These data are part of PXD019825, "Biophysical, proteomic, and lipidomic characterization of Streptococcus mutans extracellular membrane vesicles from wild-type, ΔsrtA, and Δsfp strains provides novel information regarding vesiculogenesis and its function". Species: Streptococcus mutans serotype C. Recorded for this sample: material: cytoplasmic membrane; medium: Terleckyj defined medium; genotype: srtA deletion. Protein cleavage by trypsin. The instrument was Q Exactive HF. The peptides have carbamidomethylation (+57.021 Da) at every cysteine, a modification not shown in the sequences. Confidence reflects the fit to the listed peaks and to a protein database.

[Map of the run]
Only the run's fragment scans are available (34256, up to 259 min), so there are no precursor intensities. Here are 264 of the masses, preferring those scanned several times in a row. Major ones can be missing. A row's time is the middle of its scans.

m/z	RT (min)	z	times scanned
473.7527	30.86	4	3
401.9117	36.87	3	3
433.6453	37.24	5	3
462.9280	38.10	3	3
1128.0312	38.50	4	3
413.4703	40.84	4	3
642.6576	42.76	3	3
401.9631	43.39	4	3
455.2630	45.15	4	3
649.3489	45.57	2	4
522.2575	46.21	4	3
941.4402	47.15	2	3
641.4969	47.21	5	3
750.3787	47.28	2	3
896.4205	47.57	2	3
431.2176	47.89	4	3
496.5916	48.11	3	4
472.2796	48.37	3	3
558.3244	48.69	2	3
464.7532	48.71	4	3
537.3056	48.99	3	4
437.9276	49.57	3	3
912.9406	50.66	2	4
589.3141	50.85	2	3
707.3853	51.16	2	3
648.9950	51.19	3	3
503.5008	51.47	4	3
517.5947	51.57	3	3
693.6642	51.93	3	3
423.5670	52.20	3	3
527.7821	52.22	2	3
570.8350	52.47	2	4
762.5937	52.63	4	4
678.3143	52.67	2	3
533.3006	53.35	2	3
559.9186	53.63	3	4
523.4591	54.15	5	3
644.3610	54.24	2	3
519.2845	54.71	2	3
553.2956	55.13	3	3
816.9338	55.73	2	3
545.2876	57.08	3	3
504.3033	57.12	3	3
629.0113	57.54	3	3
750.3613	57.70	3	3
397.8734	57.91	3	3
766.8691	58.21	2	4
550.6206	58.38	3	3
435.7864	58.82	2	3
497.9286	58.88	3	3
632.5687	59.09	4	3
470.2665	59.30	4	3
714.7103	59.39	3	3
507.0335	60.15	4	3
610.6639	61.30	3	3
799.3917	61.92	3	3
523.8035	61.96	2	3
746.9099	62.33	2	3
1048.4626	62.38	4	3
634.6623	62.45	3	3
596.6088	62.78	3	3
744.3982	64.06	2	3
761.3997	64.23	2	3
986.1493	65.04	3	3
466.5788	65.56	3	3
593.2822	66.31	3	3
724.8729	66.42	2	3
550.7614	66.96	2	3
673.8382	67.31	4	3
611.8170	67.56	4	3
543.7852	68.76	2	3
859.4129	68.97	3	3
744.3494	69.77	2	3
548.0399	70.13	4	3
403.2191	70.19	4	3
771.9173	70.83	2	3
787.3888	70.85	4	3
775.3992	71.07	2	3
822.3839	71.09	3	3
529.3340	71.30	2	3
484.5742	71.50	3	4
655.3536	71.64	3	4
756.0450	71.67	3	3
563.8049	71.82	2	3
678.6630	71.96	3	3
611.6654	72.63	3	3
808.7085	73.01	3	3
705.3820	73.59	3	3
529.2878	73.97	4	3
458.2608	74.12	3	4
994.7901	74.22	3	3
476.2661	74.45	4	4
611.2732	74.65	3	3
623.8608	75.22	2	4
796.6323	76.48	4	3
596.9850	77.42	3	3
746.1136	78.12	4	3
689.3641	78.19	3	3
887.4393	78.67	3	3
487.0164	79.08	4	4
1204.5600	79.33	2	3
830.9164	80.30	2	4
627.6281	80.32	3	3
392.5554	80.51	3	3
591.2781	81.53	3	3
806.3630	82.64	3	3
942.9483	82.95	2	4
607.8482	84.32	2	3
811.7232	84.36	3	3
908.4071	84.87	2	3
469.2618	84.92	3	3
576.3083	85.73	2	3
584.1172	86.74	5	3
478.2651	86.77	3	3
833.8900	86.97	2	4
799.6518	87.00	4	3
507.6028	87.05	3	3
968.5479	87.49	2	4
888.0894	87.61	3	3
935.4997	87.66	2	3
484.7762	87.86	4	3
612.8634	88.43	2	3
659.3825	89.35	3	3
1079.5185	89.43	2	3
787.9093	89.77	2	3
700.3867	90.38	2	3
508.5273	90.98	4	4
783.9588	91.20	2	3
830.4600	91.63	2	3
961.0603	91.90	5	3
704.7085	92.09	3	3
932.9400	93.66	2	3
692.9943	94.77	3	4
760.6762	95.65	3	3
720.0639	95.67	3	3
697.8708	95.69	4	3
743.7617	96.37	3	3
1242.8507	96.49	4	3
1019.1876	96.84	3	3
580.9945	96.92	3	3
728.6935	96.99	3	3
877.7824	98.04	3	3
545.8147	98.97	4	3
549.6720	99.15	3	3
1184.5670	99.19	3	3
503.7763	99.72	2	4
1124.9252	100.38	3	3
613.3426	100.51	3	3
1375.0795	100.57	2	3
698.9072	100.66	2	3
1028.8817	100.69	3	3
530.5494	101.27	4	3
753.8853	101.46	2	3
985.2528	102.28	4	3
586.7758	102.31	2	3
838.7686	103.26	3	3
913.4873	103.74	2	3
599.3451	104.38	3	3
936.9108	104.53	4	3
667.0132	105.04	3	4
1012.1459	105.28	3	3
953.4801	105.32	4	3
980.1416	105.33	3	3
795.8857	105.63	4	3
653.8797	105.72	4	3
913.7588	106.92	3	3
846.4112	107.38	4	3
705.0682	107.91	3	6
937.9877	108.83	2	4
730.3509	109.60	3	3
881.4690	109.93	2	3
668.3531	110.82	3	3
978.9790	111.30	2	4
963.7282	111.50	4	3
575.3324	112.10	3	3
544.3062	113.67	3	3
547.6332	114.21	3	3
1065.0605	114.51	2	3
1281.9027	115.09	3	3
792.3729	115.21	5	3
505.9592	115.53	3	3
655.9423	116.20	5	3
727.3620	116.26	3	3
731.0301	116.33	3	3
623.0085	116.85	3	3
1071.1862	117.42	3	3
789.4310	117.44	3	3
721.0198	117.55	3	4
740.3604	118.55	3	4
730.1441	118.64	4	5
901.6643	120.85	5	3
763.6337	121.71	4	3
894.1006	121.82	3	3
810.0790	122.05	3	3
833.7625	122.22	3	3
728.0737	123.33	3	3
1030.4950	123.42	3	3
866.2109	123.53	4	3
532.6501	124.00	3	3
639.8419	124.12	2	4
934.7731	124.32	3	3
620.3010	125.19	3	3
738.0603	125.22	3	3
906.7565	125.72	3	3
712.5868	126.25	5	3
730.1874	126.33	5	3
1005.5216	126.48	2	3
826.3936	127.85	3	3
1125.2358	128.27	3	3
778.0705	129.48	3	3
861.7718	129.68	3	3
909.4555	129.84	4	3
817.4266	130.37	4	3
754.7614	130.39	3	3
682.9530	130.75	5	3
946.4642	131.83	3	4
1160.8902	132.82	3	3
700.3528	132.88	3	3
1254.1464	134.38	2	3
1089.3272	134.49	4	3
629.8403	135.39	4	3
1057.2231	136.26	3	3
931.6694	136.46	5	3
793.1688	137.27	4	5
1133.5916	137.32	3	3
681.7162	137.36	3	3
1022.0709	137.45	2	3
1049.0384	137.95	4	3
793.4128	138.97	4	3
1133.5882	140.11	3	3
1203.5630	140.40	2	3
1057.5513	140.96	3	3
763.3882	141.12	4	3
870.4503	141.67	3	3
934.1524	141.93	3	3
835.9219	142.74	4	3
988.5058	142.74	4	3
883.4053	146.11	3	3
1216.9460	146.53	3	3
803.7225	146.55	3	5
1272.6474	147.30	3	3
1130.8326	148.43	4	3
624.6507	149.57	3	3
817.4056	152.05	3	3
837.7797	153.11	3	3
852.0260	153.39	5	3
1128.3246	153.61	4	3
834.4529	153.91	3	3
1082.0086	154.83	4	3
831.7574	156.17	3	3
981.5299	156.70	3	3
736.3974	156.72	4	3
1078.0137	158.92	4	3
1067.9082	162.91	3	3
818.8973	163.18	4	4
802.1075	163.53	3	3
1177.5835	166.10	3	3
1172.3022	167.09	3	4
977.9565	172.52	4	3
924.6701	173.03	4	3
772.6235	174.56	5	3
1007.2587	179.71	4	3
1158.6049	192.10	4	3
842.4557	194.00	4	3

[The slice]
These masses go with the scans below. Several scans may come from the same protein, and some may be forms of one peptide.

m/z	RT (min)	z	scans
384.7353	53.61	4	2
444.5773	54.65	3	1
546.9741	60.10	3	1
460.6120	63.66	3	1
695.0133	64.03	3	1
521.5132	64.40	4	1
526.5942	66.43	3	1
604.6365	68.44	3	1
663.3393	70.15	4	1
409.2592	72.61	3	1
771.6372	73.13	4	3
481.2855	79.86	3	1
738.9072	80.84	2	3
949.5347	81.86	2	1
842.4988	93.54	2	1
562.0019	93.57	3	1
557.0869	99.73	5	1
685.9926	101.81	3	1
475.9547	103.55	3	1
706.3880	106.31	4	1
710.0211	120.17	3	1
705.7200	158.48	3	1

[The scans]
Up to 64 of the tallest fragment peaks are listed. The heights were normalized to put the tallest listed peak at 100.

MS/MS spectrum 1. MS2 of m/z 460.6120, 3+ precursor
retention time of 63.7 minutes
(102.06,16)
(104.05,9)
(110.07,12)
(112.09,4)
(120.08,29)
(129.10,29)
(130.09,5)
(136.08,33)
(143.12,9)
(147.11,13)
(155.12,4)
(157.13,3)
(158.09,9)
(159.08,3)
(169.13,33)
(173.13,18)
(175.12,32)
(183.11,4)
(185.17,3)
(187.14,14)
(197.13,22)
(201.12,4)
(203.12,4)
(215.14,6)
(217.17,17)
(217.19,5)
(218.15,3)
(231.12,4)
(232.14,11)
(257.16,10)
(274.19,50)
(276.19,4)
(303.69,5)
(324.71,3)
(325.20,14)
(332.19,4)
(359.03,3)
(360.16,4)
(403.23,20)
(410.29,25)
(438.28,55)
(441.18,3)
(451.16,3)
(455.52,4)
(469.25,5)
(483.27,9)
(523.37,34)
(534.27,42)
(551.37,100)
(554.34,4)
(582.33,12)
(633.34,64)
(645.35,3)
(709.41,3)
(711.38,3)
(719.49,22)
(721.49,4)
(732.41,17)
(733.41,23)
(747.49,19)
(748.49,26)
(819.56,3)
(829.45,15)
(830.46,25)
Sequences that fit:
  RPAILPVVMEVR (prob. 0.99)
Protein: Ribonuclease J (rnj, A0AAX1K353)
Interpreted peaks:
- 175.12: y1
- 274.19: y2
- 403.23: y3
- 534.27: y4
- 633.34: y5
- 732.41: y6
- 829.45: y7
- 325.20: b3
- 438.28: b4
- 551.37: b5
- 276.19: b5(2+)
- 324.71: b6(2+)
- 747.49: b7
- 158.09: y1-NH3
- 257.16: y2-NH3
- 410.29: a4
- 523.37: a5
- 719.49: a7
- 169.13: internal PV-CO
- 197.13: internal PV
- 203.12: internal VM-CO
- 231.12: internal VM
- 360.16: internal VME
- 102.06: immonium E
- 104.05: immonium M
- 112.09: immonium R-NH3
Likely also present: TGRPAVETVFTVLHAGGK (4+, m/z 460.76): y1 147.11, b2 159.08, y4 332.19, y5 469.25, b5 483.27, b6 582.33, b7 711.38

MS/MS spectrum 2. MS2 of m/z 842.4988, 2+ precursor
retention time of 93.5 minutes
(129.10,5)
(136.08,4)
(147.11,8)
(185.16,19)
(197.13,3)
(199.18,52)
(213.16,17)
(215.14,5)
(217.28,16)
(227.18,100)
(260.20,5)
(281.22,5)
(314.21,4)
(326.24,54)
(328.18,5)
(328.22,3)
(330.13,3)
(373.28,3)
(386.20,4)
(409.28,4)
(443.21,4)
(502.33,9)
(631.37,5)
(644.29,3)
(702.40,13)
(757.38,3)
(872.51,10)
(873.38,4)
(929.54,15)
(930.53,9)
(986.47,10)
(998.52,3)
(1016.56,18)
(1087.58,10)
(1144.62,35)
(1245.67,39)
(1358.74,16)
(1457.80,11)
Sequences that fit:
  IIVITGASGGLAEEIIK (prob. 0.99)
Protein: SDR family oxidoreductase (IGS65_001305, A0AAX1K2Z7)
Interpreted peaks:
- 147.11: y1
- 260.20: y2
- 373.28: y3
- 502.33: y4
- 631.37: y5
- 702.40: y6
- 872.51: y8
- 929.54: y9
- 1016.56: y10
- 1087.58: y11
- 1144.62: y12
- 1245.67: y13
- 1358.74: y14
- 1457.80: y15
- 227.18: b2
- 326.24: b3
- 129.10: y1-H2O
- 199.18: a2
- 185.16: internal IV-CO
- 197.13: internal IT-H2O
- 213.16: internal IV
- 215.14: internal IT
- 314.21: internal VIT
- 330.13: internal AEE
- 443.21: internal LAEE

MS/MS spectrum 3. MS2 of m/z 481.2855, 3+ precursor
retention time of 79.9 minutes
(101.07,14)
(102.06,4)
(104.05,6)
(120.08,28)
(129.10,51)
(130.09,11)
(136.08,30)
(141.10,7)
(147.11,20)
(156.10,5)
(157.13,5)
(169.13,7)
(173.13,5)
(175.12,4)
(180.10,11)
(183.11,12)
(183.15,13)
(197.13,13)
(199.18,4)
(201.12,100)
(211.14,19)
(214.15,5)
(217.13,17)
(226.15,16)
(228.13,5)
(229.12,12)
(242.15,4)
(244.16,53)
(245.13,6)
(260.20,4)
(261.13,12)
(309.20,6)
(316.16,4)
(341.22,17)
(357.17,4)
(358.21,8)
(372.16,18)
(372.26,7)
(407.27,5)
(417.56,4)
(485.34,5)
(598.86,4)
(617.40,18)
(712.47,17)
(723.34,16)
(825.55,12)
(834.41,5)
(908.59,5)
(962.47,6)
Sequences that fit:
  DLQLM[Oxidation]INLLKPK (prob. 0.99)
Protein: Ribonuclease J (rnj, A0AAX1K353)
Interpreted peaks:
- 147.11: y1
- 244.16: y2
- 372.26: y3
- 485.34: y4
- 712.47: y6
- 825.55: y7
- 229.12: b2
- 357.17: b3
- 129.10: y1-H2O
- 130.09: y1-NH3
- 226.15: y2-H2O
- 908.59: y8-CH4SO
- 598.86: y10-NH3(2+)
- 201.12: a2
- 341.22: internal INL
- 101.07: immonium Q
- 104.05: immonium M

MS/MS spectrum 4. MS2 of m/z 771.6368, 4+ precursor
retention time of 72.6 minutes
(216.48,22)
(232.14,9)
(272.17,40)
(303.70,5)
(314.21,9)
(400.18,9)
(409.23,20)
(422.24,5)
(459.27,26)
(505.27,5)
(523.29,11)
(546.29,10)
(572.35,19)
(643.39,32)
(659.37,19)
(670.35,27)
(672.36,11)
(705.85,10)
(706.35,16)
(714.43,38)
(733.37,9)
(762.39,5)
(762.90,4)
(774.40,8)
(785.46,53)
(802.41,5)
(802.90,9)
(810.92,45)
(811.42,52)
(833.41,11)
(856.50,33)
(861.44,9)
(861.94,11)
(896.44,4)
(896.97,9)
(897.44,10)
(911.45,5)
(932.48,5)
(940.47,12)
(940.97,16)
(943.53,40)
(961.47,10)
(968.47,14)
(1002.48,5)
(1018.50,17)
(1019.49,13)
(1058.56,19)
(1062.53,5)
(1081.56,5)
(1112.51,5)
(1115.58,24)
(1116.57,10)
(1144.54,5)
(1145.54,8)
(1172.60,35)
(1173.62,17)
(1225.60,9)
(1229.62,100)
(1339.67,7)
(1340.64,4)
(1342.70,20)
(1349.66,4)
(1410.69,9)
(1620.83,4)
Sequences that fit: no confident match

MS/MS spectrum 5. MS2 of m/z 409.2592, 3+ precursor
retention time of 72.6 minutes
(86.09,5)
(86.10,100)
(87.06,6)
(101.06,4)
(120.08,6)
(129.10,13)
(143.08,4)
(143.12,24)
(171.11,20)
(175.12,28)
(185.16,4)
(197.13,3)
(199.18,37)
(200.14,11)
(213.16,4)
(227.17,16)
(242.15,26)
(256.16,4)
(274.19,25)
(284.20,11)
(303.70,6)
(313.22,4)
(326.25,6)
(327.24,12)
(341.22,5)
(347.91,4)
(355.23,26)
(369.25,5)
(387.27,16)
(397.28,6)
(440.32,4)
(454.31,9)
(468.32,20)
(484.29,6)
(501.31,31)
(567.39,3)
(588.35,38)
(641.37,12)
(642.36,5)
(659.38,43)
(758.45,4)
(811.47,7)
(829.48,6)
Sequences that fit:
  IIVAAVASNLVR (prob. 0.99)
Protein: Ribonuclease J (rnj, A0AAX1K353)
Interpreted peaks:
- 175.12: y1
- 274.19: y2
- 387.27: y3
- 501.31: y4
- 588.35: y5
- 659.38: y6
- 758.45: y7
- 829.48: y8
- 227.17: b2
- 326.25: b3
- 397.28: b4
- 468.32: b5
- 567.39: b6
- 484.29: y4-NH3
- 641.37: y6-H2O
- 642.36: y6-NH3
- 811.47: y8-H2O
- 199.18: a2
- 440.32: a5
- 143.08: internal AA
- 143.12: internal VA-CO
- 171.11: internal VA
- 185.16: internal IV-CO
- 213.16: internal IV
- 242.15: internal VAA
- 284.20: internal IVA
- 341.22: internal VAAV
- 355.23: internal IVAA
- 86.10: immonium L/I
- 87.06: immonium N

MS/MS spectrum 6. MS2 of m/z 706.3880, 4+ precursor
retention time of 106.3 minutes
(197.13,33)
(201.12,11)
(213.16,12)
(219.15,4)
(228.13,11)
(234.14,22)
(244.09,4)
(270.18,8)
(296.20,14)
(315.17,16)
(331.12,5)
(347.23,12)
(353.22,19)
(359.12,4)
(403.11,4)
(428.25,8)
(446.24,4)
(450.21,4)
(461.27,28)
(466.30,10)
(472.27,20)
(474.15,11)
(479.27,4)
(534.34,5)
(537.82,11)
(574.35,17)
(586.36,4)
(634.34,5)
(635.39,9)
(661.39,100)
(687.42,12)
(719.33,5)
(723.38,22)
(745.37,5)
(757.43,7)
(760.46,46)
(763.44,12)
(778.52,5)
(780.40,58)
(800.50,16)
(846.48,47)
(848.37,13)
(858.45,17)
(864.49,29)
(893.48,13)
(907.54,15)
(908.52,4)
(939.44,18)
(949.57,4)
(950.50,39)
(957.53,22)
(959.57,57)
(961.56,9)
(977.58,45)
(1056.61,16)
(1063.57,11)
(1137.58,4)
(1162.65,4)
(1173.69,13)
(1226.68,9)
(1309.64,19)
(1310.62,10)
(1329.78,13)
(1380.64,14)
Sequences that fit:
  IVLAHTGATIPVVGIAGDDDFVSINLSK (prob. 0.99)
Protein: Aspartokinase (akh, Q8DSM8)
Interpreted peaks:
- 234.14: y2
- 347.23: y3
- 461.27: y4
- 574.35: y5
- 661.39: y6
- 760.46: y7
- 907.54: y8
- 1137.58: y10
- 1309.64: y12
- 1380.64: y13
- 213.16: b2
- 534.34: b5
- 635.39: b6
- 763.44: b8
- 864.49: b9
- 977.58: b10
- 537.82: b11(2+)
- 1173.69: b12
- 1329.78: b14
- 846.48: b9-H2O
- 959.57: b10-H2O
- 1056.61: b11-H2O
- 197.13: internal PV
- 201.12: internal SI
- 228.13: internal IN
- 244.09: internal AGD
- 270.18: internal VGI
- 296.20: internal PVV
- 315.17: internal SIN
- 353.22: internal PVVG
- 359.12: internal AGDD
- 403.11: internal GDDD
- 428.25: internal SINL
- 466.30: internal PVVGI
Likely also present: IKSDSDVLVVIGIGGSYLGAR (3+, m/z 707.06): y7 723.38, b7 745.37, y8 780.40, b8 858.45, y9 893.48, y10 950.50, b9 957.53

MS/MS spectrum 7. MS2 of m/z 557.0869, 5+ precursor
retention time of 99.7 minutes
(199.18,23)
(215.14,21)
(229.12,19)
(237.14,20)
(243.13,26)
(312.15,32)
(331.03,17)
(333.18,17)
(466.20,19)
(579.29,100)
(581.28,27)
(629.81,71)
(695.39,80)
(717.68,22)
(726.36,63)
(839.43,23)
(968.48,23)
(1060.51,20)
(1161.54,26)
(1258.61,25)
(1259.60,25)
Sequences that fit:
  VHDNIFLELDTLLPTGEEFHKGEK (prob. 0.90)
Protein: Uncharacterized protein (SMU_605, Q8DV94)
Interpreted peaks:
- 333.18: y3
- 1060.51: y9
- 1161.54: y10
- 581.28: y10(2+)
- 1258.61: y11
- 629.81: y11(2+)
- 237.14: b2
- 466.20: b4
- 579.29: b5
- 726.36: b6
- 839.43: b7
- 968.48: b8
- 215.14: internal TL
- 229.12: internal LD
- 243.13: internal LE
- 1259.60: y11 M+1

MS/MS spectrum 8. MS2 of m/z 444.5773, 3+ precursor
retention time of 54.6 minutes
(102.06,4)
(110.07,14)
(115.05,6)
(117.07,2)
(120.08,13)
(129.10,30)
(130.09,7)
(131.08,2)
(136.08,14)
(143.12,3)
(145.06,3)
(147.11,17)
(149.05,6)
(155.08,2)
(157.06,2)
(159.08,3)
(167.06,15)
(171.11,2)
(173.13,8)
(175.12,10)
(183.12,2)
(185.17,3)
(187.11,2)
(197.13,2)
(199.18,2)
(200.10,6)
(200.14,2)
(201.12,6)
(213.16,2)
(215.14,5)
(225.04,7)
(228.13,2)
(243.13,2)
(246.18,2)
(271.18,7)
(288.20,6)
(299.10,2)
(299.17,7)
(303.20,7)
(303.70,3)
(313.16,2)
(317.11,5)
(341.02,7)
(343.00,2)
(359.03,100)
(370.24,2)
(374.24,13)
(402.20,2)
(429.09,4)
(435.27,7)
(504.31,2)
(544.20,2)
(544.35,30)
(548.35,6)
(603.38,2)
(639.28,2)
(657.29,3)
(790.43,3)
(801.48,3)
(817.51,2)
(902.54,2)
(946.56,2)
Sequences that fit:
  GGSDITGSIVAAGVK (prob. 0.99)
Protein: Aspartokinase (akh, Q8DSM8)
Interpreted peaks:
- 147.11: y1
- 246.18: y2
- 303.20: y3
- 374.24: y4
- 544.35: y6
- 801.48: y9
- 902.54: y10
- 115.05: b2
- 317.11: b4
- 129.10: y1-H2O
- 130.09: y1-NH3
- 299.10: b4-H2O
- 657.29: b8-H2O
- 200.10: internal AAG
- 228.13: internal AGV
- 299.17: internal VAAG

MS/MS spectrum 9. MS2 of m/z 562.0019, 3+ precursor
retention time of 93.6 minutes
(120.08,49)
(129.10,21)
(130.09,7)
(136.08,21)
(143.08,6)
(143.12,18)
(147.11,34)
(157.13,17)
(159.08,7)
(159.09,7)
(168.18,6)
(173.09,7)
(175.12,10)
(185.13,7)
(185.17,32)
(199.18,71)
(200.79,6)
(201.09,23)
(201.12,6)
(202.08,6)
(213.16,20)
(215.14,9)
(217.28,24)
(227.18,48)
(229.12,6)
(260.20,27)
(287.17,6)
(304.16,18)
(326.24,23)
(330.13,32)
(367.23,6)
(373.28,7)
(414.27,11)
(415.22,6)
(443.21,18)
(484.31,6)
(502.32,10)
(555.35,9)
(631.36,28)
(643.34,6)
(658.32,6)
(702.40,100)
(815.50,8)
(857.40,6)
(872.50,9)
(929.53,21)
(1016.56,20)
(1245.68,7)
The same neutral mass as scan 2, in a different charge state and at about the same time. Shared peaks include scan 2's y3, y4, y5, y6, y8, y9, y10 and y13.
Sequences that fit:
  IIVITGASGGLAEEIIK (prob. 0.99)
Protein: SDR family oxidoreductase (IGS65_001305, A0AAX1K2Z7)
Interpreted peaks:
- 147.11: y1
- 260.20: y2
- 373.28: y3
- 502.32: y4
- 631.36: y5
- 702.40: y6
- 815.50: y7
- 872.50: y8
- 929.53: y9
- 1016.56: y10
- 1245.68: y13
- 227.18: b2
- 326.24: b3
- 129.10: y1-H2O
- 130.09: y1-NH3
- 484.31: y4-H2O
- 199.18: a2
- 157.13: internal LA-CO
- 159.08: internal TG
- 173.09: internal AE-CO
- 185.13: internal LA
- 185.17: internal IV-CO
- 201.09: internal AE
- 202.08: internal SGG
- 213.16: internal IV
- 215.14: internal IT
- 330.13: internal AEE
- 443.21: internal LAEE

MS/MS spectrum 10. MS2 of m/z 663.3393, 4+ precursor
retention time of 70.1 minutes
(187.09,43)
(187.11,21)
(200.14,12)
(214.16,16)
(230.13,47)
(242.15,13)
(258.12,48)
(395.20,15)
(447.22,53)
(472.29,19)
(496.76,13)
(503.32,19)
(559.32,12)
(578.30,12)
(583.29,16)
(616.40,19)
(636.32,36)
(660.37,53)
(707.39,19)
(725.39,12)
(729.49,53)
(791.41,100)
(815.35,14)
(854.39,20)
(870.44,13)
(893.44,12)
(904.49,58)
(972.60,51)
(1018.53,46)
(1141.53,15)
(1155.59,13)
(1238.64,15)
Sequences that fit:
  AWLNRHDVVFQEHNIMTSPLSR (prob. 0.99)
Protein: Global transcriptional regulator Spx (spx, Q8DU17)
Interpreted peaks:
- 472.29: y4
- 559.32: y5
- 660.37: y6
- 791.41: y7
- 904.49: y8
- 1018.53: y9
- 1155.59: y10
- 578.30: y10(2+)
- 258.12: b2
- 893.44: b7
- 447.22: b7(2+)
- 496.76: b8(2+)
- 1238.64: b10
- 870.44: y15-H2O(2+)
- 230.13: a2

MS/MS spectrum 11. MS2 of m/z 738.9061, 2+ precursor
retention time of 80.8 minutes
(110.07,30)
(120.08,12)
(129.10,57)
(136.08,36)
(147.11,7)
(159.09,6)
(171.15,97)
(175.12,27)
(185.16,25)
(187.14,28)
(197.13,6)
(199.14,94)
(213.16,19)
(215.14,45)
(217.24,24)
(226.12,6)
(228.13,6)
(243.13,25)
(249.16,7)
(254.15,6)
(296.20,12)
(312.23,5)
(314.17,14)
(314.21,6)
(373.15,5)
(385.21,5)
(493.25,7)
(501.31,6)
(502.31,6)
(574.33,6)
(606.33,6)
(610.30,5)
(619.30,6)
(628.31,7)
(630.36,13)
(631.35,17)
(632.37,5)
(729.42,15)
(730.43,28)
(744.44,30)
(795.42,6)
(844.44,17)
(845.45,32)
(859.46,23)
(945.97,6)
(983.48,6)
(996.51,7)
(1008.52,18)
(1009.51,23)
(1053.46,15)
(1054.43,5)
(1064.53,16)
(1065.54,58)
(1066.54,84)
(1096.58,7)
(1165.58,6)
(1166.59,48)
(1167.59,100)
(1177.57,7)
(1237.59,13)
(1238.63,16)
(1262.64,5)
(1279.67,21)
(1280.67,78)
Sequences that fit:
  VVLTGYDVENIVR (prob. 0.99)
Protein: Ribonuclease J (rnj, A0AAX1K353)
Interpreted peaks:
- 175.12: y1
- 501.31: y4
- 630.36: y5
- 729.42: y6
- 1064.53: y9
- 1165.58: y10
- 199.14: b2
- 312.23: b3
- 171.15: a2
- 296.20: internal VLT-H2O
- 314.21: internal VLT
- 136.08: immonium Y

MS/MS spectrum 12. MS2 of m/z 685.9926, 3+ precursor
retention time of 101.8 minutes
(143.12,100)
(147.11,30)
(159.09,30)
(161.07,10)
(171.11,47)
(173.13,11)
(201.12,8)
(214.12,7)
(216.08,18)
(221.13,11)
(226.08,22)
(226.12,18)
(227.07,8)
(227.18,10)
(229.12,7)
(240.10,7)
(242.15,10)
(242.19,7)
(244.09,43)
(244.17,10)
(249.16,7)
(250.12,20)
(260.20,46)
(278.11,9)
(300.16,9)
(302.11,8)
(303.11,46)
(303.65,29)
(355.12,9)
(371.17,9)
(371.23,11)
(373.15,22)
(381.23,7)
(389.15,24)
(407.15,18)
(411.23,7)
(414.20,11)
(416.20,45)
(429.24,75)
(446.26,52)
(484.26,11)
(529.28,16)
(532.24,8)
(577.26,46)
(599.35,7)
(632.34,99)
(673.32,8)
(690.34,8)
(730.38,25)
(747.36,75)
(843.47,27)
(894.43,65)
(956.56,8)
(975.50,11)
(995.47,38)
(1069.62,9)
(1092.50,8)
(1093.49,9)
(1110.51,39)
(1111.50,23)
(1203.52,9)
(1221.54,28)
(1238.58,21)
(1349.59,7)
Sequences that fit:
  AVENYLQQDTFDWGELK (prob. 0.99)
Protein: Ribonuclease J (rnj, A0AAX1K353)
Interpreted peaks:
- 147.11: y1
- 260.20: y2
- 446.26: y4
- 632.34: y5
- 747.36: y6
- 894.43: y7
- 995.47: y8
- 1110.51: y9
- 1238.58: y10
- 171.11: b2
- 300.16: b3
- 414.20: b4
- 577.26: b5
- 690.34: b6
- 242.19: y2-H2O
- 371.23: y3-H2O
- 1092.50: y9-H2O
- 1093.49: y9-NH3
- 1221.54: y10-NH3
- 1349.59: y11-NH3
- 673.32: b6-NH3
- 143.12: a2
- 201.12: internal VE-CO
- 226.08: internal EN-H2O
- 229.12: internal VE
- 242.15: internal LQ
- 244.09: internal EN
- 250.12: internal NY-CO
- 278.11: internal NY
- 302.11: internal DW
- 373.15: internal WGE
- 389.15: internal ENY-H2O
- 407.15: internal ENY
- 159.09: immonium W

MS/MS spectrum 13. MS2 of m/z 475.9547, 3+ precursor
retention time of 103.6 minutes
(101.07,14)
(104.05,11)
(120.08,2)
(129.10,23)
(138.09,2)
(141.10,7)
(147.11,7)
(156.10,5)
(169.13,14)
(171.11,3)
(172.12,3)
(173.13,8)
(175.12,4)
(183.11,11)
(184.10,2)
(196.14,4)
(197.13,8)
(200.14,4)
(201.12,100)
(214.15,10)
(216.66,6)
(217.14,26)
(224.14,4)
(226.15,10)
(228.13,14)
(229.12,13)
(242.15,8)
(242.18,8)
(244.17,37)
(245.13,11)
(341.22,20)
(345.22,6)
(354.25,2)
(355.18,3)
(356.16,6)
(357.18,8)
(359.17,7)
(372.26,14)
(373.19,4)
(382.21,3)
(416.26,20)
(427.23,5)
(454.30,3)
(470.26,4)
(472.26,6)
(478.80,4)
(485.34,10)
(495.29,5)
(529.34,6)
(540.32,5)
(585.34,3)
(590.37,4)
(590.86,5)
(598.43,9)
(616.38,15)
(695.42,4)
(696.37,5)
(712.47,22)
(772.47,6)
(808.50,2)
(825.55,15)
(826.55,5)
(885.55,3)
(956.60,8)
Compared with scan 3, this peptide measures about 15.99 Da lighter. The peaks in common include scan 3's b2, b3, y1, y2, y3, y4, y6 and y7.
Sequences that fit:
  DLQLMINLLKPK (prob. 0.99)
Protein: Ribonuclease J (rnj, A0AAX1K353)
Interpreted peaks:
- 147.11: y1
- 244.17: y2
- 372.26: y3
- 485.34: y4
- 598.43: y5
- 712.47: y6
- 825.55: y7
- 956.60: y8
- 478.80: y8(2+)
- 229.12: b2
- 357.18: b3
- 470.26: b4
- 129.10: y1-H2O
- 226.15: y2-H2O
- 354.25: y3-H2O
- 590.86: y10-NH3(2+)
- 696.37: b6-H2O
- 201.12: a2
- 200.14: internal IN-CO
- 214.15: internal LQ-CO
- 217.14: internal LM-CO
- 228.13: internal IN
- 242.15: internal LQ
- 242.18: internal LK
- 245.13: internal LM
- 341.22: internal INL
- 359.17: internal MIN
- 373.19: internal QLM
- 454.30: internal INLL
- 472.26: internal LMIN
- 101.07: immonium Q
- 104.05: immonium M

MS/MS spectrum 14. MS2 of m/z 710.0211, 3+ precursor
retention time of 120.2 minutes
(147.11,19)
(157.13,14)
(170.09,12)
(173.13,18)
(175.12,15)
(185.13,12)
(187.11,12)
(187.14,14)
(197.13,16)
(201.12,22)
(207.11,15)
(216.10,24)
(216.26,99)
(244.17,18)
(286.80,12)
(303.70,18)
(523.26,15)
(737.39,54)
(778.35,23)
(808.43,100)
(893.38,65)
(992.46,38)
Sequences that fit:
  DIRDMFDVNTLATINFSR (prob. 0.90)
Protein: SDR family oxidoreductase (IGS65_001305, A0AAX1K2Z7)
Interpreted peaks:
- 175.12: y1
- 523.26: y4
- 737.39: y6
- 808.43: y7
- 778.35: b6
- 893.38: b7
- 992.46: b8
- 201.12: a2
- 157.13: internal LA-CO
- 185.13: internal LA
- 216.10: internal NT

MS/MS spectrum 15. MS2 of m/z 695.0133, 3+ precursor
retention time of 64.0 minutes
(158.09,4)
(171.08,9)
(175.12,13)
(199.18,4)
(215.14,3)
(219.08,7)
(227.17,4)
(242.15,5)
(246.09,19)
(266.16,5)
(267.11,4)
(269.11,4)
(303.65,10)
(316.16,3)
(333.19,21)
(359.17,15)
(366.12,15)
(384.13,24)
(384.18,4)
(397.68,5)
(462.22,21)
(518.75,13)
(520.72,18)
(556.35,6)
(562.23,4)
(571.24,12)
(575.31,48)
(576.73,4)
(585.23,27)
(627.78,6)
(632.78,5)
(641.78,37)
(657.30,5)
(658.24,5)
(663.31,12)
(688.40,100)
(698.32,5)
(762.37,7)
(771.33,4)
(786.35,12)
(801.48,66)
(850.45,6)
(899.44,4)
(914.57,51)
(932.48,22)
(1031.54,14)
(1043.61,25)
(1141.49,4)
Sequences that fit:
  DMHKFEDHELIILETGR (prob. 0.99)
Protein: Ribonuclease J (rnj, A0AAX1K353)
Interpreted peaks:
- 175.12: y1
- 333.19: y3
- 575.31: y5
- 688.40: y6
- 801.48: y7
- 914.57: y8
- 1043.61: y9
- 850.45: y14(2+)
- 384.13: b3
- 520.72: b8(2+)
- 585.23: b9(2+)
- 641.78: b10(2+)
- 698.32: b11(2+)
- 158.09: y1-NH3
- 316.16: y3-NH3
- 366.12: b3-H2O
- 576.73: b9-NH3(2+)
- 632.78: b10-H2O(2+)
- 219.08: a2
- 199.18: internal LI-CO
- 227.17: internal LI
- 266.16: internal HK
- 267.11: internal HE
- 269.11: internal MH
Likely also present: MNLVGIVGTNSER (2+, m/z 695.36): b2 246.09, b3 359.17, y6 663.31, y7 762.37, y9 932.48

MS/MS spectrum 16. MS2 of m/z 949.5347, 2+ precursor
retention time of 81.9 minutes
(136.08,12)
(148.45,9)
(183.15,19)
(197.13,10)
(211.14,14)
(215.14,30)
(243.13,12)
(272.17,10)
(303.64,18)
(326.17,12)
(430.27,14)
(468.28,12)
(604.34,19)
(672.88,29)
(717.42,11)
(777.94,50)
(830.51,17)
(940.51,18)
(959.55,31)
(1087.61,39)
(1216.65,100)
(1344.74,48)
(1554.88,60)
Sequences that fit:
  ELTPIKEQEIISQLTR (prob. 0.99)
Protein: Aspartokinase (akh, Q8DSM8)
Interpreted peaks:
- 604.34: y5
- 717.42: y6
- 830.51: y7
- 959.55: y8
- 1087.61: y9
- 1216.65: y10
- 1344.74: y11
- 672.88: y11(2+)
- 1554.88: y13
- 777.94: y13(2+)
- 243.13: b2
- 326.17: b3-H2O
- 215.14: a2
- 940.51: prec-H2O(2+)
- 183.15: internal PI-CO
- 211.14: internal PI
- 468.28: internal PIKE

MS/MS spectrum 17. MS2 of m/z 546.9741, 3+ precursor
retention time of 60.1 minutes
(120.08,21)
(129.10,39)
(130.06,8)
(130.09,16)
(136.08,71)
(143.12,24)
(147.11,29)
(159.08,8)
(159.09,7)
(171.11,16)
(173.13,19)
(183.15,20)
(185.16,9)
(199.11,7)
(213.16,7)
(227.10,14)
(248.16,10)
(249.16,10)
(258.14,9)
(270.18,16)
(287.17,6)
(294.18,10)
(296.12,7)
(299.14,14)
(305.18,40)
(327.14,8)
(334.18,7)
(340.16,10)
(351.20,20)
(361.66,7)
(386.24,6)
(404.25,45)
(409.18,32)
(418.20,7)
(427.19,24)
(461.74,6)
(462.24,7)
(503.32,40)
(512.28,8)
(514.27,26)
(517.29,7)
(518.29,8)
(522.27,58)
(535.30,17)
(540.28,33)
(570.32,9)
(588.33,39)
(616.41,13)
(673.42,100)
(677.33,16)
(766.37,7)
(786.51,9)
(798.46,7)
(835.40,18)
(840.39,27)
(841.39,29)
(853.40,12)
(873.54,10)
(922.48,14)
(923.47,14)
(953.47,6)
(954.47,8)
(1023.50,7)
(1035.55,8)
Sequences that fit:
  TTHSIPESLGIVVGTK (prob. 0.99)
Protein: Ribonuclease J (rnj, A0AAX1K353)
Interpreted peaks:
- 147.11: y1
- 248.16: y2
- 305.18: y3
- 404.25: y4
- 503.32: y5
- 616.41: y6
- 673.42: y7
- 786.51: y8
- 873.54: y9
- 340.16: b3
- 427.19: b4
- 540.28: b5
- 766.37: b7
- 853.40: b8
- 1023.50: b10
- 129.10: y1-H2O
- 130.09: y1-NH3
- 287.17: y3-H2O
- 386.24: y4-H2O
- 409.18: b4-H2O
- 522.27: b5-H2O
- 835.40: b8-H2O
- 418.20: b8-H2O(2+)
- 512.28: a5
- 143.12: internal LG-CO
- 159.08: internal GT
- 171.11: internal LG
- 185.16: internal IV-CO
- 199.11: internal PE-CO
- 213.16: internal IV
- 227.10: internal PE
- 258.14: internal SLG
- 270.18: internal GIV
Likely also present: KLTSSAPIYYYGFK (3+, m/z 546.63): y2 294.18, y3 351.20, y4 514.27, b6 588.33, y5 677.33, y6 840.39, y7 953.47

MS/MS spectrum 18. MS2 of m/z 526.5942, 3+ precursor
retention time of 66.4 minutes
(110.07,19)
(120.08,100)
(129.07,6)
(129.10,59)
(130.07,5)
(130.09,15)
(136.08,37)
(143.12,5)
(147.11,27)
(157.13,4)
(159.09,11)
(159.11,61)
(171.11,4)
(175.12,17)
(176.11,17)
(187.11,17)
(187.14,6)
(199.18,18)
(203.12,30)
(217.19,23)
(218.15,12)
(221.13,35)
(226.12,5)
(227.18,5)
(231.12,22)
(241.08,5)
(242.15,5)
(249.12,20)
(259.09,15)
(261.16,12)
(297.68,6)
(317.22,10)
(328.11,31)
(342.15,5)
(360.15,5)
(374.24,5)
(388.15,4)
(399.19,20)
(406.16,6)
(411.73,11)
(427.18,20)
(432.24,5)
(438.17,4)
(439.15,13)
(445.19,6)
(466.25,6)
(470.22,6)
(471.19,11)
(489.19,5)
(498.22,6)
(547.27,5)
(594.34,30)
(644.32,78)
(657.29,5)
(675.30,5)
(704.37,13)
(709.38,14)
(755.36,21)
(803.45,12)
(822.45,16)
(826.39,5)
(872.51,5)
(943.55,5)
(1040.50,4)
Sequences that fit:
  SVEEFTLQPDDVAK (prob. 0.99)
Protein: SDR family oxidoreductase (IGS65_001305, A0AAX1K2Z7)
Interpreted peaks:
- 147.11: y1
- 218.15: y2
- 317.22: y3
- 159.11: y3(2+)
- 432.24: y4
- 547.27: y5
- 644.32: y6
- 187.11: b2
- 445.19: b4
- 129.10: y1-H2O
- 130.09: y1-NH3
- 755.36: y7-NH3
- 427.18: b4-H2O
- 675.30: b6-H2O
- 328.11: internal PDD
- 388.15: internal EEF-H2O
- 406.16: internal EEF
- 498.22: internal PDDVA
- 120.08: immonium F

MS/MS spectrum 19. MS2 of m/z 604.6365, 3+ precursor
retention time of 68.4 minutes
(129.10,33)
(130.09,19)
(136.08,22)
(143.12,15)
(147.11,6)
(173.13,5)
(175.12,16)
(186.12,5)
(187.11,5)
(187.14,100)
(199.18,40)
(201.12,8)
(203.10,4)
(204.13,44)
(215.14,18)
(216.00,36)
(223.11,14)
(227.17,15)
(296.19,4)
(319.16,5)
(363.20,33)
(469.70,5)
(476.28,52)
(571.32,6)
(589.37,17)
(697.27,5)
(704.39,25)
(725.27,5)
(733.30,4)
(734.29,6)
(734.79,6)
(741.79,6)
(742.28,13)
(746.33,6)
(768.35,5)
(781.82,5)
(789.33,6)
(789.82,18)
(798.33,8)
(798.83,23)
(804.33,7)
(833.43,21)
Sequences that fit:
  ILSYTENGTEDIISTR (prob. 0.90)
Protein: Global transcriptional regulator Spx (spx, Q8DU17)
Interpreted peaks:
- 175.12: y1
- 363.20: y3
- 476.28: y4
- 589.37: y5
- 704.39: y6
- 833.43: y7
- 227.17: b2
- 296.19: b3-H2O
- 199.18: a2
- 136.08: immonium Y

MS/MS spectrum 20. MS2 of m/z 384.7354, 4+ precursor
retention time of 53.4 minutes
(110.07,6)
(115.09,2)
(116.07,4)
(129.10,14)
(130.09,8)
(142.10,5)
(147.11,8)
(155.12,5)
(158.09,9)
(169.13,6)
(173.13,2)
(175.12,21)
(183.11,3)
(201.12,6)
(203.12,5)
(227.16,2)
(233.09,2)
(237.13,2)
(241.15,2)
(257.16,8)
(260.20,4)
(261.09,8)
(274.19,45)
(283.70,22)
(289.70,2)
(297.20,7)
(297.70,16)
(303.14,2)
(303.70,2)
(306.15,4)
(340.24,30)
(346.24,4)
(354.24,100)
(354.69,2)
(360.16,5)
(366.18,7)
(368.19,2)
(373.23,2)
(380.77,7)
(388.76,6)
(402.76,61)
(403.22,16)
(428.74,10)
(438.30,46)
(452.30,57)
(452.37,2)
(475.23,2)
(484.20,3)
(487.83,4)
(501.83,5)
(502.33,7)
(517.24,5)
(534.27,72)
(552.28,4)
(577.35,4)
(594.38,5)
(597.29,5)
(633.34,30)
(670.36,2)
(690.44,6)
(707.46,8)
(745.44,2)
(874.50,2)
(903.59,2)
Against scan 1, the neutral mass is about 156.10 Da heavier. Recurring here: scan 1's y1, y2, y4 and y5. Moved by the same mass, divided by the ion's charge: that scan's b4 to 594.38 (b5 here), b5 to 707.46 (b6 here), b5(2+) to 354.24 (b6(2+) here), b6(2+) to 402.76 (b7(2+) here), b7 to 903.59 (b8 here).
Sequences that fit:
  RRPAILPVVMEVR (prob. 0.99)
Protein: Ribonuclease J (rnj, A0AAX1K353)
Interpreted peaks:
- 175.12: y1
- 274.19: y2
- 534.27: y4
- 633.34: y5
- 241.15: b4(2+)
- 594.38: b5
- 297.70: b5(2+)
- 707.46: b6
- 354.24: b6(2+)
- 402.76: b7(2+)
- 903.59: b8
- 452.30: b8(2+)
- 501.83: b9(2+)
- 158.09: y1-NH3
- 257.16: y2-NH3
- 517.24: y4-NH3
- 577.35: b5-NH3
- 690.44: b6-NH3
- 233.09: internal ME-CO
- 261.09: internal ME
- 360.16: internal VME

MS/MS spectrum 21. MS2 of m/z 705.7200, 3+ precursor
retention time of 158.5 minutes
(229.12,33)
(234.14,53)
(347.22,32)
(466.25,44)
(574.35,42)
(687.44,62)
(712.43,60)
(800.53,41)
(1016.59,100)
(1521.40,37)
Sequences that fit:
  LDIDVDELSVSELINLISK (prob. 0.90)
Protein: Global transcriptional regulator Spx (spx, Q8DU17)
Interpreted peaks:
- 234.14: y2
- 347.22: y3
- 574.35: y5
- 687.44: y6
- 800.53: y7
- 1016.59: y9
- 229.12: b2

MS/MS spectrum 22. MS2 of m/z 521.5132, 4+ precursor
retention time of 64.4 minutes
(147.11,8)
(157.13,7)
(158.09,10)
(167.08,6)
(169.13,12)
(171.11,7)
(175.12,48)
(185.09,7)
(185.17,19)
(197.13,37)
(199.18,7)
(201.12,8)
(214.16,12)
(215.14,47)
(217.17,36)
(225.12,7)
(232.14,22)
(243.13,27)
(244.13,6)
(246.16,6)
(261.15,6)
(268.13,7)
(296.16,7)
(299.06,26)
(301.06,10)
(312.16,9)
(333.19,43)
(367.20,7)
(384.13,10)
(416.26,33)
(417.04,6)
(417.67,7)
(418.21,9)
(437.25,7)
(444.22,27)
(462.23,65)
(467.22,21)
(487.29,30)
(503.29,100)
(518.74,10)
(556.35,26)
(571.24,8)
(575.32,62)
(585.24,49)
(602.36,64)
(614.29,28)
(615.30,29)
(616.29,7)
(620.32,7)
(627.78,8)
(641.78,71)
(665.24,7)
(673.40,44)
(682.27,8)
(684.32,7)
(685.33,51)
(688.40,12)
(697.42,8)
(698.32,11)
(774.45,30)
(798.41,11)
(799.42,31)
The same neutral mass as scan 15, in a different charge state and at about the same time. Recurring here: scan 15's b3, b9(2+), b10(2+), b11(2+), y1, y3, y5 and y6.
Sequences that fit:
  DMHKFEDHELIILETGR (prob. 0.99)
Protein: Ribonuclease J (rnj, A0AAX1K353)
Interpreted peaks:
- 175.12: y1
- 232.14: y2
- 333.19: y3
- 462.23: y4
- 575.32: y5
- 688.40: y6
- 384.13: b3
- 585.24: b9(2+)
- 641.78: b10(2+)
- 698.32: b11(2+)
- 158.09: y1-NH3
- 444.22: y4-H2O
Likely also present: QIAAAMTTTAVSGLAR (3+, m/z 521.28): y2 246.16, y4 416.26, y5 503.29, y6 602.36, y7 673.40, y8 774.45

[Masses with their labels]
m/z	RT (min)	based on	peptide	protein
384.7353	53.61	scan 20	RRPAILPVVMEVR	rnj
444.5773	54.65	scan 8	GGSDITGSIVAAGVK	akh
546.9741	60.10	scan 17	TTHSIPESLGIVVGTK	rnj
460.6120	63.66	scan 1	RPAILPVVMEVR	rnj
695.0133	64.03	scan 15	DMHKFEDHELIILETGR	rnj
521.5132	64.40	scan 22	DMHKFEDHELIILETGR	rnj
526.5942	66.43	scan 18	SVEEFTLQPDDVAK	SDR family oxidoreductase (A0AAX1K2Z7)
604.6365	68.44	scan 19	ILSYTENGTEDIISTR	spx
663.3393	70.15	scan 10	AWLNRHDVVFQEHNIMTSPLSR	spx
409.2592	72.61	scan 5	IIVAAVASNLVR	rnj
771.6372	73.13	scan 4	no label	-
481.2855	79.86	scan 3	DLQLM[Oxidation]INLLKPK	rnj
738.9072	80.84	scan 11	VVLTGYDVENIVR	rnj
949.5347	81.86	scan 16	ELTPIKEQEIISQLTR	akh
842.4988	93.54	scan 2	IIVITGASGGLAEEIIK	SDR family oxidoreductase (A0AAX1K2Z7)
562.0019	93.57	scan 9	IIVITGASGGLAEEIIK	SDR family oxidoreductase (A0AAX1K2Z7)
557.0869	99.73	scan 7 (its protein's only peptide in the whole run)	VHDNIFLELDTLLPTGEEFHKGEK	Uncharacterized protein (Q8DV94) (rests on one peptide)
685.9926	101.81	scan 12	AVENYLQQDTFDWGELK	rnj
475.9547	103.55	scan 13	DLQLMINLLKPK	rnj
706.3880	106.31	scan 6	IVLAHTGATIPVVGIAGDDDFVSINLSK	akh
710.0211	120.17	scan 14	DIRDMFDVNTLATINFSR	SDR family oxidoreductase (A0AAX1K2Z7)
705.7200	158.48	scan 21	LDIDVDELSVSELINLISK	spx

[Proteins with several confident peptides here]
- Scans 1, 3, 5, 11, 12, 13, 15, 17, 20 and 22: 8 peptides of Ribonuclease J (rnj, A0AAX1K353). These scans cover residues 136-151, 223-234, 249-261, 282-298, 370-381, 509-525 and 542-554 of its 554 residues.
- Scans 2, 9, 14 and 18: 3 peptides of SDR family oxidoreductase (IGS65_001305, A0AAX1K2Z7). These scans cover residues 5-21, 98-115 and 197-210 of its 254 residues.
- Scans 6, 8 and 16: 3 peptides of Aspartokinase (akh, Q8DSM8). These scans cover residues 197-211, 287-314 and 356-371 of its 452 residues.
- Scans 10, 19 and 21: 3 peptides of Global transcriptional regulator Spx (spx, Q8DU17). These scans cover residues 18-39, 45-60 and 67-85 of its 137 residues.